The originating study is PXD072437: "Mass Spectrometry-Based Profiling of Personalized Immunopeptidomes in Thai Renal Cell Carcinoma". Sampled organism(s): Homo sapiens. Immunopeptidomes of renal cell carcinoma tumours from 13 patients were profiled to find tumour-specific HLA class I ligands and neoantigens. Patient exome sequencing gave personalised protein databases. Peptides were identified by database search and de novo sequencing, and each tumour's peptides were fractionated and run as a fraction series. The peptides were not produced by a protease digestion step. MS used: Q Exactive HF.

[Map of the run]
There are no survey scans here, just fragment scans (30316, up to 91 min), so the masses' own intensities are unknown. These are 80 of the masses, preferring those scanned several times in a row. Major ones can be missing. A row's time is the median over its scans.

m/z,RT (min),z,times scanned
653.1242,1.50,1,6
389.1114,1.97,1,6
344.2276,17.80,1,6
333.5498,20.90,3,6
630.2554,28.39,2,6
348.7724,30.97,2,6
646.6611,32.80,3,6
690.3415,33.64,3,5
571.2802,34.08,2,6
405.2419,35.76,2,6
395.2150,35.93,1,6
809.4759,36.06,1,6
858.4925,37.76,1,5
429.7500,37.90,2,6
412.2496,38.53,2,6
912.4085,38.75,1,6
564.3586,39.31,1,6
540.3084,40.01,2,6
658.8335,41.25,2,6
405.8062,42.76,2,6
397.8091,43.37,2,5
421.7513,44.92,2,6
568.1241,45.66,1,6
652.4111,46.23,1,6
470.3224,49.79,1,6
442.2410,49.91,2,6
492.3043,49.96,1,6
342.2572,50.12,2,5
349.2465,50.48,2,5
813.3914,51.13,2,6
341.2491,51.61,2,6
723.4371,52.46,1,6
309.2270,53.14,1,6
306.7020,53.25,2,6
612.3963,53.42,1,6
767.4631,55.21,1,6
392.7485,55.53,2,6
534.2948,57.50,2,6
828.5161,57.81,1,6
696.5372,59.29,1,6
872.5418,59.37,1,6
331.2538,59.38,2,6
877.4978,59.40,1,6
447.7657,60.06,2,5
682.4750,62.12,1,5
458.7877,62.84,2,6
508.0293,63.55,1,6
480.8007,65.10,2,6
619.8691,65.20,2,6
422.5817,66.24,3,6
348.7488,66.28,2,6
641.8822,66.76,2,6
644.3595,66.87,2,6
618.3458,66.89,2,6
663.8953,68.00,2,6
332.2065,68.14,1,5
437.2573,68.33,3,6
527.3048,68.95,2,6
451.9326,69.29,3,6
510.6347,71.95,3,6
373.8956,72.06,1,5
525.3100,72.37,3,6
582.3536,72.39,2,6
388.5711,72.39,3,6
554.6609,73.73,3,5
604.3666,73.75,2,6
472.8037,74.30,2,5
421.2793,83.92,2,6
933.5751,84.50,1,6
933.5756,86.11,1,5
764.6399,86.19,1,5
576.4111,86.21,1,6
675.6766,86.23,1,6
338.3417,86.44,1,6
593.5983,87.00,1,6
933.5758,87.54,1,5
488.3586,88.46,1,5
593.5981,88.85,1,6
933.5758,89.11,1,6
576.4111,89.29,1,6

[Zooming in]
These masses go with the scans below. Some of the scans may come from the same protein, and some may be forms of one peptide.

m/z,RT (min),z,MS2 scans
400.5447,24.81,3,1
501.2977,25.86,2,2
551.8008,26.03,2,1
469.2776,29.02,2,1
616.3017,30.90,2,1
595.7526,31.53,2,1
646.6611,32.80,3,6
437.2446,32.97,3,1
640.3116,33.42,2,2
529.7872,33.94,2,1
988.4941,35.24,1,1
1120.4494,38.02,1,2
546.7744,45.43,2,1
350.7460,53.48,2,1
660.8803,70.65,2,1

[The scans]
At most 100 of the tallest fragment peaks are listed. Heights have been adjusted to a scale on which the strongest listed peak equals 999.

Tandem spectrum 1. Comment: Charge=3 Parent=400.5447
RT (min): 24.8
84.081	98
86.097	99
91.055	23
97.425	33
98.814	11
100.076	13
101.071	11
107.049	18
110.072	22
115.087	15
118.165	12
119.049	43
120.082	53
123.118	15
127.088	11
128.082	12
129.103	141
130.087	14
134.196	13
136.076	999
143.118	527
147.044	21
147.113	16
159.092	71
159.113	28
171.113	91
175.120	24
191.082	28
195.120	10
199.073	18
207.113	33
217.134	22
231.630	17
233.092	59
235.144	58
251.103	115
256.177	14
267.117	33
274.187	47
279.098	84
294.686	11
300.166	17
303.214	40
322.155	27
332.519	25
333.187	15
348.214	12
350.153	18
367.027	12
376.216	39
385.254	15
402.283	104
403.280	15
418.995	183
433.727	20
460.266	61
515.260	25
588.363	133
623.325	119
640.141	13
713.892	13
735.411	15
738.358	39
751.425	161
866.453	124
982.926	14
Suggested sequence: AVYDYWVRK, probability 99%
Matched peaks:
84.08  imm(K-NH3)
129.10  y1-H2O
130.09  y1-NH3
136.08  imm(Y)
143.12  a2
147.11  y1
159.09  imm(W)
171.11  b2
251.10  int. YD-CO
256.18  int. VR
279.10  int. YD
294.69  y4++
303.21  y2
322.16  int. YW-CO
350.15  int. YW
376.22  y5++
385.25  y3-NH3
402.28  y3
433.73  y6++
515.26  y7++
588.36  y4
751.43  y5
866.45  y6

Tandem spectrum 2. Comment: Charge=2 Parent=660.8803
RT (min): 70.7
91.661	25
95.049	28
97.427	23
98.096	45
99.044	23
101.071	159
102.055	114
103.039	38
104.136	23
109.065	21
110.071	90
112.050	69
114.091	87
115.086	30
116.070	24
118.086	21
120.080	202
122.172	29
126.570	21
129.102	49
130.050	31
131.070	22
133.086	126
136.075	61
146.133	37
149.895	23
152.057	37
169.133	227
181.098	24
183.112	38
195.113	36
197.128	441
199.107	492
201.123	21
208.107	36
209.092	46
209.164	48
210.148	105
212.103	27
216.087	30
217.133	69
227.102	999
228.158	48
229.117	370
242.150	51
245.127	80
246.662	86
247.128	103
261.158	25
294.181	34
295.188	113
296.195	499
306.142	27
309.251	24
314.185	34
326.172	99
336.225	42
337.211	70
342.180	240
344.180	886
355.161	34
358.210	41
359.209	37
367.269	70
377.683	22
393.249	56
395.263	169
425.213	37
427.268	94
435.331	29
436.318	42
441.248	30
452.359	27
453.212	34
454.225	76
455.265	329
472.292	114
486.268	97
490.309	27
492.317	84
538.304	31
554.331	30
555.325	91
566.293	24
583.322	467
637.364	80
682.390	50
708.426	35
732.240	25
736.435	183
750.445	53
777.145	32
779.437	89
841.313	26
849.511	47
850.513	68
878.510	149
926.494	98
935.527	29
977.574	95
Suggested sequence: PVVVPPFLQPEV, probability 99%
Matched peaks:
101.07  imm(Q)
102.06  imm(E)
118.09  y1
120.08  imm(F)
169.13  a2
197.13  b2
229.12  y2-H2O
247.13  y2
294.18  int. VPP
296.20  b3
326.17  y3-H2O
342.18  int. PPF
344.18  y3
355.16  int. QPE
358.21  int. PFL
367.27  a4
393.25  int. VVPP
395.26  b4
441.25  int. VPPF
454.23  y4-H2O
455.27  int. PPFL
486.27  int. PFLQ
492.32  b5
583.32  int. PPFLQ
736.44  b7
926.49  y8
977.57  b9

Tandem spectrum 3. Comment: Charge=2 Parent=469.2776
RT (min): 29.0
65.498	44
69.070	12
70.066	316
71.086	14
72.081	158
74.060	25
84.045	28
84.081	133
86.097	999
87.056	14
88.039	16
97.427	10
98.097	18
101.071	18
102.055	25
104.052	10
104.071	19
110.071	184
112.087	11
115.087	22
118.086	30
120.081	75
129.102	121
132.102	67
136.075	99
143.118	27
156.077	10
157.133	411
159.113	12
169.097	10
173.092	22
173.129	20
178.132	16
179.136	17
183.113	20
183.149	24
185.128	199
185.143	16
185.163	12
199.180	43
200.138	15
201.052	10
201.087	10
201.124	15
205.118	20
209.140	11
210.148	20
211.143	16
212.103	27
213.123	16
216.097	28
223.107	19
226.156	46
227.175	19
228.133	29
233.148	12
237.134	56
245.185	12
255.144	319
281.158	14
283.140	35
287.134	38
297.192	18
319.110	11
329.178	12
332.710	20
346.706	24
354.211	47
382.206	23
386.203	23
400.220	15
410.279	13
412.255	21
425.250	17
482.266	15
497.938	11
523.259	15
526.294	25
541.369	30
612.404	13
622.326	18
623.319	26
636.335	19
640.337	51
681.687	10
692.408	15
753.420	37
Suggested sequence: ALLNTAVHV, probability 99%
Matched peaks:
72.08  imm(V)
74.06  imm(T)
86.10  imm(L/I)
87.06  imm(N)
110.07  imm(H)
118.09  y1
157.13  a2
173.09  int. TA
185.13  b2
199.18  int. LL-CO
200.14  int. LN-CO
216.10  int. NT
227.18  int. LL
228.13  int. LN
237.13  y2-H2O
255.14  y2
287.13  int. NTA
329.18  int. LNT
354.21  y3
386.20  int. NTAV
400.22  int. LNTA
412.26  b4
425.25  y4
526.29  y5
622.33  y6-H2O
623.32  y6-NH3
640.34  y6
753.42  y7

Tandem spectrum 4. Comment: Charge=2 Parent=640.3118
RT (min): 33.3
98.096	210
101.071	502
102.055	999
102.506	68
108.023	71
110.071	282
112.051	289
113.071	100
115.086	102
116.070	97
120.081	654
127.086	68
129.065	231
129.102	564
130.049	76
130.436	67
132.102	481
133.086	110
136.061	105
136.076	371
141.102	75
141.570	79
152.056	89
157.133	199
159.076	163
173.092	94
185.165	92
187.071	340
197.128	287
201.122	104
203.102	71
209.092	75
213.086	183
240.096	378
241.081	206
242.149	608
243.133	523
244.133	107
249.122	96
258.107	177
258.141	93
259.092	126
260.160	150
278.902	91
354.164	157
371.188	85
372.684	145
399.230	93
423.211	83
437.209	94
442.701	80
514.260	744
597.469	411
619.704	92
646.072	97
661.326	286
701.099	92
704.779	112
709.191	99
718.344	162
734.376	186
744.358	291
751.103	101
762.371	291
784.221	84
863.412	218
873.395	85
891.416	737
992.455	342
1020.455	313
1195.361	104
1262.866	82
Suggested sequence: RELDFTEEQI, probability 99%
Matched peaks:
101.07  imm(Q)
102.06  imm(E)
120.08  imm(F)
132.10  y1
242.15  y2-H2O
243.13  y2-NH3
260.16  y2
371.19  y3-H2O
372.68  b6-H2O++
399.23  b3
437.21  b7-H2O++
514.26  b4
661.33  b5
734.38  a6
744.36  b6-H2O
762.37  b6
873.40  b7-H2O
891.42  b7
1020.46  b8

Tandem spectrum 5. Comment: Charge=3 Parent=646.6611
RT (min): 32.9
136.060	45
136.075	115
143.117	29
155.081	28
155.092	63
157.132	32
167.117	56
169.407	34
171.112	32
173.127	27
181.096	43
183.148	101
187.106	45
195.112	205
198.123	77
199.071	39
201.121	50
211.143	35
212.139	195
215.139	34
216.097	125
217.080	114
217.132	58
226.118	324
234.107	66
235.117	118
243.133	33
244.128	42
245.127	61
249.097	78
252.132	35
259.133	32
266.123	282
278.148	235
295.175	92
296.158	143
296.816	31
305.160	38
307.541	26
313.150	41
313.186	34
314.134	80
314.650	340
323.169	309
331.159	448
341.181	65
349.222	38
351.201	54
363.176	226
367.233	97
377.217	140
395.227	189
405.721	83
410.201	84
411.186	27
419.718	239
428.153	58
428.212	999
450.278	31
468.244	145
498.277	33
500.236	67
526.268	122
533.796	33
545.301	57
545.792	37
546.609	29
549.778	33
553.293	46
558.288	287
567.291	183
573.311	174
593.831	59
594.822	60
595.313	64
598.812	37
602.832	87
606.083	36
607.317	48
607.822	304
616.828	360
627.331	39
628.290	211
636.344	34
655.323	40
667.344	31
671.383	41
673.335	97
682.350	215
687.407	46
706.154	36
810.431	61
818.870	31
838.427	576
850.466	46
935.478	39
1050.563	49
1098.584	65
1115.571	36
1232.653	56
Suggested sequence: HQPHQPLPPTVMFPPQS, probability 99%
Matched peaks:
167.12  int. PP-CO
173.13  int. TV-CO
183.15  int. PL-CO
195.11  int. PP
198.12  int. QP-CO
201.12  int. TV
211.14  int. PL
216.10  y2-H2O
217.08  y2-NH3
217.13  int. FP-CO
226.12  int. QP
234.11  y2
235.12  int. PH
245.13  int. FP
249.10  b2-NH3
266.12  b2
278.15  int. PPT-H2O
296.16  int. PPT
313.15  y3-H2O
314.13  y3-NH3
314.65  b5++
323.17  int. PPQ
331.16  y3
363.18  b3
395.23  int. PPTV
410.20  y4-H2O
411.19  y4-NH3
419.72  b7++
428.21  y4
468.24  b8++
500.24  b4
526.27  int. PPTVM
558.29  b10-H2O++
567.29  b10++
573.31  int. PHQPL
607.82  b11-H2O++
616.83  b11++
628.29  b5
673.34  b12-H2O++
682.35  b12++
810.43  a7
838.43  b7
935.48  b8
1115.57  b10-H2O
1232.65  b11

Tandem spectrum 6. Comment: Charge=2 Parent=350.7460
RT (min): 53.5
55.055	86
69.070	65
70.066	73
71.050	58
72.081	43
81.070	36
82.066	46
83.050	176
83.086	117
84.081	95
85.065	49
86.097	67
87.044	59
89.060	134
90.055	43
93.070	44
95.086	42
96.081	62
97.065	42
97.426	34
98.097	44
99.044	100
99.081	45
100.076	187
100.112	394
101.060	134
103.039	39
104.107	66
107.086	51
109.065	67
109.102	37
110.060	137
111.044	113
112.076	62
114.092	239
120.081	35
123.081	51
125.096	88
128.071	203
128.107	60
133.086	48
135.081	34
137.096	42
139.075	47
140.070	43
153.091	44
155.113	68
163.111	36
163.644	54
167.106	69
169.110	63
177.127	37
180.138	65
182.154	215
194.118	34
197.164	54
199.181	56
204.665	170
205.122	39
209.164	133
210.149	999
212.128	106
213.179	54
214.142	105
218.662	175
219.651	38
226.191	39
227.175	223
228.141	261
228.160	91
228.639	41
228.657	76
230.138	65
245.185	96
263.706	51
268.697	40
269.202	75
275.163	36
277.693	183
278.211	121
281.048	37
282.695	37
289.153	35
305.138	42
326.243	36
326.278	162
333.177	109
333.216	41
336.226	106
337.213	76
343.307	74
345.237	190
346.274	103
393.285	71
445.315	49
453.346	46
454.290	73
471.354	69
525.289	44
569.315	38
Suggested sequence: no confident match

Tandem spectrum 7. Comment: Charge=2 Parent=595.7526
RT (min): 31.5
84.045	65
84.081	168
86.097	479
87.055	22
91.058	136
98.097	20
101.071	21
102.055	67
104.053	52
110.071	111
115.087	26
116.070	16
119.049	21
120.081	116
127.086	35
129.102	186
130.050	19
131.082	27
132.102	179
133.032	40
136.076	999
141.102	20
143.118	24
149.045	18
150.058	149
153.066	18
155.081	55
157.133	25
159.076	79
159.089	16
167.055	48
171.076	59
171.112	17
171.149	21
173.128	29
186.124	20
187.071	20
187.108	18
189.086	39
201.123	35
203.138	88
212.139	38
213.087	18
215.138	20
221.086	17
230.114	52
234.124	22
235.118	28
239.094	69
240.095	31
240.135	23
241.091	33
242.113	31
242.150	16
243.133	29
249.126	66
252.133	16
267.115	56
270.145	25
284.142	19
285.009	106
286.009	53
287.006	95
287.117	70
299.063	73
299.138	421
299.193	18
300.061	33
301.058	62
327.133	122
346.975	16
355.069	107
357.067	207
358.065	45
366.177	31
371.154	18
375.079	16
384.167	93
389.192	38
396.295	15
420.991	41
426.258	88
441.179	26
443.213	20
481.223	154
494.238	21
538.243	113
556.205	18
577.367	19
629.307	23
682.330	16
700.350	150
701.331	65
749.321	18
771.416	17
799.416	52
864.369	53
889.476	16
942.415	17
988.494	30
Suggested sequence: YYYYGPPHM, probability 99%
Matched peaks:
104.05  imm(M)
110.07  imm(H)
136.08  imm(Y)
150.06  y1
252.13  int. GPP
287.12  y2
299.14  a2
327.13  b2
384.17  y3
389.19  int. GPPH
481.22  y4
538.24  y5
864.37  y7

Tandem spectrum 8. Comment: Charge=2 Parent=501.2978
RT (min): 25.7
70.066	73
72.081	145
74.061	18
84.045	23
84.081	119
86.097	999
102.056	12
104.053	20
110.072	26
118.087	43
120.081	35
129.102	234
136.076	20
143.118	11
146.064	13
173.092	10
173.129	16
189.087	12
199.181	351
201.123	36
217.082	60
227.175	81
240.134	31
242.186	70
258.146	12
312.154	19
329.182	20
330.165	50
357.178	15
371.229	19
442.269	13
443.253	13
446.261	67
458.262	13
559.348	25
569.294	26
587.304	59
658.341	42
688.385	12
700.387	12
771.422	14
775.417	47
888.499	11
Suggested sequence: IISELVQTV, probability 90% or ILSEIKEAV, probability 5%
The evidence is split between these peptides.
Matched peaks under the best match:
72.08  imm(V)
74.06  imm(T)
84.05  imm(E-H2O)
86.10  imm(L/I)
102.06  imm(E)
118.09  y1
189.09  int. SE-CO
199.18  a2
201.12  y2-H2O
217.08  int. SE
227.18  b2
329.18  y3-H2O
330.17  y3-NH3
442.27  int. LVQT
443.25  b4
446.26  y4
559.35  y5
688.39  y6
775.42  y7
888.50  y8

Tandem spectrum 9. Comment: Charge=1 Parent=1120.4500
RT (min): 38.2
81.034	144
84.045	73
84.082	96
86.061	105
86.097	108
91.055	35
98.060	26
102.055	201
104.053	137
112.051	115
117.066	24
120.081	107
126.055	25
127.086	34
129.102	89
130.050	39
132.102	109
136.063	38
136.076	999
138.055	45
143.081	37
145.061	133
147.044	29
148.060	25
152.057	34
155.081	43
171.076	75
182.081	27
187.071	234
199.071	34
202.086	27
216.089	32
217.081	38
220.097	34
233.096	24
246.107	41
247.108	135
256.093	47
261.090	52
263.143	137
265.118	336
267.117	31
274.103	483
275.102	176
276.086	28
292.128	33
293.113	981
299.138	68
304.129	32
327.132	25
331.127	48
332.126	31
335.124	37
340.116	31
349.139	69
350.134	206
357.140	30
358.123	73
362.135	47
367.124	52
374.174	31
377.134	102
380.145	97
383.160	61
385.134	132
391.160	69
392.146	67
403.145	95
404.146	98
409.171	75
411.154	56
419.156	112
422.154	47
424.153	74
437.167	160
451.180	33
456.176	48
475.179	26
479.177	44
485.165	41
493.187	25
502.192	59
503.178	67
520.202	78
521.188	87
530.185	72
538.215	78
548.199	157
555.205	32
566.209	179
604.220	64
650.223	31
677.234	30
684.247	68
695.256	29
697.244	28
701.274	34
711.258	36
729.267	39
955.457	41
Suggested sequence: YESGEYEML, probability 99%
Matched peaks:
84.05  imm(E-H2O)
86.10  imm(L/I)
102.06  imm(E)
104.05  imm(M)
132.10  y1
136.08  imm(Y)
256.09  int. ESG-H2O
263.14  y2
265.12  a2
274.10  int. ESG
293.11  b2
332.13  int. GEY-H2O
350.13  int. GEY
374.17  y3-H2O
380.15  b3
403.15  int. ESGE
404.15  int. EYE-H2O
409.17  a4
419.16  b4-H2O
422.15  int. EYE
424.15  int. YEM
437.17  b4
479.18  int. GEYE
538.22  a5
548.20  b5-H2O
566.21  b5
701.27  a6
711.26  b6-H2O
729.27  b6

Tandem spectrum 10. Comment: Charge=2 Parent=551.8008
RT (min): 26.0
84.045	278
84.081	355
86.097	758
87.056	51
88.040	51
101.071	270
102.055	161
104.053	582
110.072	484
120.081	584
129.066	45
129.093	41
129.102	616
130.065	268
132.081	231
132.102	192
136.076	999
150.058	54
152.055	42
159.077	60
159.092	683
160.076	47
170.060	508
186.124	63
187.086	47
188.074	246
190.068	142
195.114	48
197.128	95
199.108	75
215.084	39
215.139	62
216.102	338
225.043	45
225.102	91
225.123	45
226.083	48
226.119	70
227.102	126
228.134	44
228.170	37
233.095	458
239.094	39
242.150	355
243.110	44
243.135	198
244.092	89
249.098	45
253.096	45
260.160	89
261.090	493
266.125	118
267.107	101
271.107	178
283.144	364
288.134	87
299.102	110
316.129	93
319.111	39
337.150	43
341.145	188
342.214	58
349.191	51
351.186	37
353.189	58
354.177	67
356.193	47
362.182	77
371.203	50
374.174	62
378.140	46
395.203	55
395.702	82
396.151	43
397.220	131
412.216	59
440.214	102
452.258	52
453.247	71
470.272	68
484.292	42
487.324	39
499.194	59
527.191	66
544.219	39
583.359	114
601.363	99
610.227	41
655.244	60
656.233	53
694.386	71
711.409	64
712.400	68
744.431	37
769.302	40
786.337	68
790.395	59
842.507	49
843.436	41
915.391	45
Suggested sequence: MELQNKVQL, probability 99%
Matched peaks:
84.05  imm(E-H2O)
84.08  imm(K-NH3)
86.10  imm(L/I)
87.06  imm(N)
101.07  imm(Q)
102.06  imm(E)
104.05  imm(M)
132.10  y1
233.10  a2
242.15  y2-H2O
243.14  y2-NH3
260.16  y2
261.09  b2
342.21  int. NKV
356.19  int. LQN
371.20  int. QNK
374.17  b3
470.27  int. QNKV
487.32  y4
601.36  y5
712.40  y6-NH3
842.51  y7
843.44  b7

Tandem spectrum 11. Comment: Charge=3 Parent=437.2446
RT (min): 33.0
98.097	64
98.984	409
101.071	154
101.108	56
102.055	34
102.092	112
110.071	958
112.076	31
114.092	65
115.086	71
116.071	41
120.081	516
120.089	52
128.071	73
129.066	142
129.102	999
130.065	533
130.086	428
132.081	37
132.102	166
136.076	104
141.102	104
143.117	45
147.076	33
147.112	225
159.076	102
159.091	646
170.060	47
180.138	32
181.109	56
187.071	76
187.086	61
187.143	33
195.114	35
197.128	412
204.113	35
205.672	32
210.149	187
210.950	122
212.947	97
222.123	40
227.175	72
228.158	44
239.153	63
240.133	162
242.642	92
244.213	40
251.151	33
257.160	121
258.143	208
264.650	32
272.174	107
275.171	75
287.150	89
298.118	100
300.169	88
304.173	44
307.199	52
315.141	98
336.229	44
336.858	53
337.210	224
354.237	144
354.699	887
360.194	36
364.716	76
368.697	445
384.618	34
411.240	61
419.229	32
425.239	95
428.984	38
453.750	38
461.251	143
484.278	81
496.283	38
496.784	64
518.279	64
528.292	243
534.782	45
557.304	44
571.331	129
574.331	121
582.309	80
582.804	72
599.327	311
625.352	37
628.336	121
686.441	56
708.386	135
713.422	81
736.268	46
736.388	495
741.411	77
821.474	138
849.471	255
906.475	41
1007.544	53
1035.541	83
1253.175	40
Suggested sequence: [-17.0265]-QIFRAHLWQK, probability 99%
Matched peaks:
101.07  imm(Q)
101.11  imm(K)
110.07  imm(H)
120.08  imm(F)
129.10  y1-H2O
130.09  y1-NH3
147.11  y1
159.09  imm(W)
197.13  a2
251.15  int. HL
257.16  y2-H2O
258.14  y2-NH3
264.65  b4++
275.17  y2
300.17  b5++
368.70  b6++
425.24  b7++
461.25  y3
518.28  b8++
528.29  b4
557.30  y4-NH3
571.33  a5
574.33  y4
582.31  b9++
599.33  b5
736.39  b6
821.47  a7
849.47  b7
1035.54  b8

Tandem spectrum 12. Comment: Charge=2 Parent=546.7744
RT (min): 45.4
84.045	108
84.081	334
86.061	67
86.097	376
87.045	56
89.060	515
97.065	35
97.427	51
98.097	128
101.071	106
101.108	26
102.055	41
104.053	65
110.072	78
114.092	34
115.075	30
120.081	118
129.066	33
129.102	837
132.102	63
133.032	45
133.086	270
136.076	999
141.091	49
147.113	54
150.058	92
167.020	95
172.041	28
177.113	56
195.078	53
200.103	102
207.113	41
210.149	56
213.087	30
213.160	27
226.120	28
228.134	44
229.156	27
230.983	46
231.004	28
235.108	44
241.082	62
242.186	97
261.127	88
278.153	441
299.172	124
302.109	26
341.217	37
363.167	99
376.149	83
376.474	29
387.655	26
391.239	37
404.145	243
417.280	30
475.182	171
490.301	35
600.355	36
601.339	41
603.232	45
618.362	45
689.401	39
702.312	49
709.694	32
Suggested sequence: [-17.0265]-QEYAQVIKM, probability 99%
Matched peaks:
84.05  a1
84.08  imm(K-NH3)
86.10  imm(L/I)
101.07  imm(Q)
101.11  imm(K)
102.06  imm(E)
104.05  imm(M)
136.08  imm(Y)
150.06  y1
200.10  int. AQ
207.11  int. YA-CO
213.09  a2
213.16  int. VI
228.13  int. QV
235.11  int. YA
241.08  b2
242.19  int. IK
261.13  y2-NH3
278.15  y2
299.17  int. AQV
341.22  int. QVI
363.17  int. YAQ
376.15  a3
391.24  y3
404.15  b3
475.18  b4
490.30  y4
601.34  y5-NH3
603.23  b5
618.36  y5
689.40  y6
702.31  b6

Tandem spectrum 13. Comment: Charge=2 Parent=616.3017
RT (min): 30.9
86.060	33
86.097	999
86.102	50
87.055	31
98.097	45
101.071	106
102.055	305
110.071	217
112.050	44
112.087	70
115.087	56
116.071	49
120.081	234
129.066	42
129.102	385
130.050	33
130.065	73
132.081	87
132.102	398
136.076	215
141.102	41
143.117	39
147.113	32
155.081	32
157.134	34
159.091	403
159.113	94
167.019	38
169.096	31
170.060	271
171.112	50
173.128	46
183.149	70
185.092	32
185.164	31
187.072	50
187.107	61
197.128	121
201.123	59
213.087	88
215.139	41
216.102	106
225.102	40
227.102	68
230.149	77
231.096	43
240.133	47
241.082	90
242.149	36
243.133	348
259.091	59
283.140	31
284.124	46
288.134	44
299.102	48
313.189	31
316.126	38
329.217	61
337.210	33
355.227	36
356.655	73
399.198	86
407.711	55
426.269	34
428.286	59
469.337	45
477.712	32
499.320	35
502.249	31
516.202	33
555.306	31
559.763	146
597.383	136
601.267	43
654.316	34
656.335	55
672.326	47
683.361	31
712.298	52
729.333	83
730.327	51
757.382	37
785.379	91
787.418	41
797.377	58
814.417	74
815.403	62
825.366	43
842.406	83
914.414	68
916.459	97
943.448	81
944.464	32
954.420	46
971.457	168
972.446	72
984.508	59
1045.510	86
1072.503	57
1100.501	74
Suggested sequence: WEERQIEEL, probability 99%
Matched peaks:
86.10  imm(L/I)
101.07  imm(Q)
102.06  imm(E)
112.09  imm(R-NH3)
132.10  y1
159.09  imm(W)
243.13  y2-H2O
288.13  a2
316.13  b2
356.66  b5-NH3++
477.71  b7-NH3++
601.27  b4
712.30  b5-NH3
729.33  b5
787.42  y6
814.42  a6
825.37  b6-NH3
842.41  b6
916.46  y7
954.42  b7-NH3
971.46  b7
1045.51  y8
1072.50  a8
1100.50  b8

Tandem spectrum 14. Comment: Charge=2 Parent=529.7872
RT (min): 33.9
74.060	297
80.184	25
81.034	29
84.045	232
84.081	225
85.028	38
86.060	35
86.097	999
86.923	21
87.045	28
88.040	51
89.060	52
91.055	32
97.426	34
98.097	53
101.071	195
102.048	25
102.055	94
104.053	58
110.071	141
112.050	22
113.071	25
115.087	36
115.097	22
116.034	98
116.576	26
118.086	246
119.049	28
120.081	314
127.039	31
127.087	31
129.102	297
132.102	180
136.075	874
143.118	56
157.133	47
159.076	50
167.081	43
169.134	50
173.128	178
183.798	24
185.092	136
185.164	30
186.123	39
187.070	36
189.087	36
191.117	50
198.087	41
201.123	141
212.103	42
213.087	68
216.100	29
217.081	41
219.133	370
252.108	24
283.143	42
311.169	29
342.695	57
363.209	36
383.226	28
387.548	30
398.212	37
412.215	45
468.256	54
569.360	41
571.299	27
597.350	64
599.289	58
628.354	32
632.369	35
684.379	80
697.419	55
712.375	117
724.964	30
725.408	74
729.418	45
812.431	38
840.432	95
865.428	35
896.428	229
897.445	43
Suggested sequence: DPVRMLQTV, probability 99%
Matched peaks:
74.06  imm(T)
84.05  imm(Q-NH3)
86.10  imm(L/I)
88.04  a1
101.07  imm(Q)
104.05  imm(M)
118.09  y1
185.09  a2
201.12  y2-H2O
213.09  b2
219.13  y2
412.22  b7-NH3++
468.26  b4
571.30  a5
597.35  int. PVRML
599.29  b5
684.38  a6
712.38  b6
725.41  int. PVRMLQ
729.42  y6-H2O
840.43  b7

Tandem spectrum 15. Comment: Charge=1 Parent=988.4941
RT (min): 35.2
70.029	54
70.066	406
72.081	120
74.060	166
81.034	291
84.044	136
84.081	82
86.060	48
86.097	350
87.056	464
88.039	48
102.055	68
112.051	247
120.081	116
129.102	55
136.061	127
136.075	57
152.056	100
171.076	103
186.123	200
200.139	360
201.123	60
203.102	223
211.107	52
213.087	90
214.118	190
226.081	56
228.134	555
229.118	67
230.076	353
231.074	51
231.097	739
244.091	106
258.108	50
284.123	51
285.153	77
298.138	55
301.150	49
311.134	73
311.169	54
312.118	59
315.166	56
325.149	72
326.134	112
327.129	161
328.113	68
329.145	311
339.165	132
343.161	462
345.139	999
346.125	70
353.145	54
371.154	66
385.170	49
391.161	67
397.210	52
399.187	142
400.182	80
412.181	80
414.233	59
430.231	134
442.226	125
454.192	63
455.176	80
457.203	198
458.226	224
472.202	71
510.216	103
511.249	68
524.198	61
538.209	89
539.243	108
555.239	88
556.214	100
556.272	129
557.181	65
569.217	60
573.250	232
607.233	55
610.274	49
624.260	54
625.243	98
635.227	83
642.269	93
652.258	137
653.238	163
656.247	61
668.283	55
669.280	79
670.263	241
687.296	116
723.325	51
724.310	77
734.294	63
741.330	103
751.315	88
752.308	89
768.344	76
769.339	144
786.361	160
Suggested sequence: TENLDNVAL, probability 99%
Matched peaks:
72.08  imm(V)
74.06  a1
84.04  imm(E-H2O)
86.10  imm(L/I)
87.06  imm(N)
88.04  imm(D)
102.06  imm(E)
203.10  a2
231.10  b2
285.15  int. NVA
329.15  int. DNV
343.16  int. NLD
345.14  b3
400.18  int. DNVA
430.23  a4
442.23  int. LDNV
457.20  int. NLDN
458.23  b4
472.20  int. ENLD
555.24  b5-H2O
573.25  b5
669.28  b6-H2O
670.26  b6-NH3
687.30  b6
768.34  b7-H2O
769.34  b7-NH3
786.36  b7

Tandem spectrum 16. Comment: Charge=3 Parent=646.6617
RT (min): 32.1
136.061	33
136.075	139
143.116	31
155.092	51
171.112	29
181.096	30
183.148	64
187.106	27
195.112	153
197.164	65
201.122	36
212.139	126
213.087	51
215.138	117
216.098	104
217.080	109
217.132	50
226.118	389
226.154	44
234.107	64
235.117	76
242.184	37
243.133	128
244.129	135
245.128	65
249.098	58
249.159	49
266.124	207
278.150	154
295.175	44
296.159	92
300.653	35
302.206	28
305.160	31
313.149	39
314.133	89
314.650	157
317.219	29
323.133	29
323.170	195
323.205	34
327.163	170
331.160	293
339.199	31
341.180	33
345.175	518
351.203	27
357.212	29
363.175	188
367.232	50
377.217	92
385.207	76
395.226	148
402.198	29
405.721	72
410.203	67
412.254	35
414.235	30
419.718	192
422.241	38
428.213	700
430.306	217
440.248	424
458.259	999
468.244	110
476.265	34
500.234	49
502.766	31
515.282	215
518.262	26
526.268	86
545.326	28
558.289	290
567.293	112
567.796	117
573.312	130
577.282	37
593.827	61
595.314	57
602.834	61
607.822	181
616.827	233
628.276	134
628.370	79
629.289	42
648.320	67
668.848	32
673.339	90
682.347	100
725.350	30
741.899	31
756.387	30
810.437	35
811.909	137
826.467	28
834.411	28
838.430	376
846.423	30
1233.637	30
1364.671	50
The same precursor as scan 5. Recurring here: scan 5's b7++, b8++, b10++, b11++, b12++, y2, y3 and y4.
Suggested sequence: HQPHQPLPPTVMFPPQS, probability 99%
Matched peaks:
216.10  y2-H2O
217.08  y2-NH3
234.11  y2
249.10  b2-NH3
266.12  b2
278.15  int. PPT-H2O
296.16  int. PPT
313.15  y3-H2O
314.13  y3-NH3
314.65  b5++
323.17  int. PPQ
331.16  y3
339.20  int. QPL
363.18  b3
395.23  int. PPTV
410.20  y4-H2O
419.72  b7++
428.21  y4
468.24  b8++
500.23  b4
526.27  int. PPTVM
558.29  b10-H2O++
567.29  b10++
567.80  b10++ isotope
573.31  int. PHQPL
607.82  b11-H2O++
616.83  b11++
673.34  b12-H2O++
682.35  b12++
725.35  b6
810.44  a7
838.43  b7

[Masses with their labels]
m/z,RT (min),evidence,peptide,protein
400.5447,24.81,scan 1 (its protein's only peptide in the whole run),AVYDYWVRK,EPC2 (rests on one peptide)
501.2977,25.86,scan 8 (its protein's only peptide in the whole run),IISELVQTV,FUCA1 (rests on one peptide)
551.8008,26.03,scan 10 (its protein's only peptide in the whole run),MELQNKVQL,CREB3 (rests on one peptide)
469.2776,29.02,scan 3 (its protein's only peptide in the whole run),ALLNTAVHV,ELOVL7 (rests on one peptide)
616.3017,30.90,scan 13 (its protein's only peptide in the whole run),WEERQIEEL,RRP1 (rests on one peptide)
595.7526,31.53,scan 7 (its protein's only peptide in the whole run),YYYYGPPHM,SYNCRIP (rests on one peptide)
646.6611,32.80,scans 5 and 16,HQPHQPLPPTVMFPPQS,"CSN2 of Bos taurus, a contaminant"
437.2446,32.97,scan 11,[-17.0265]-QIFRAHLWQK,PRPF8
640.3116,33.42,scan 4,RELDFTEEQI,ANK2
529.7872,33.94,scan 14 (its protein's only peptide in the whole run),DPVRMLQTV,IBTK (rests on one peptide)
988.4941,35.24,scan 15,TENLDNVAL,ANK2
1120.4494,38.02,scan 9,YESGEYEML,DCTN2
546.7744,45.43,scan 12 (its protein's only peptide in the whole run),[-17.0265]-QEYAQVIKM,EIF1AY (or a close relative) (rests on one peptide)
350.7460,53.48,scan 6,not assigned,-
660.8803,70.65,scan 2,PVVVPPFLQPEV,"CSN2 of Bos taurus, a contaminant"

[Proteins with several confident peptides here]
- Scans 2, 5 and 16: 2 peptides of Beta-casein (CSN2, P02666, Bos taurus), a common contaminant. These scans cover residues 96-107 and 160-176 of its 224 residues.
- Scans 4 and 15: 2 peptides of Ankyrin-2 (ANK2, Q01484). These scans cover residues 951-959 and 3589-3598 of its 3957 residues.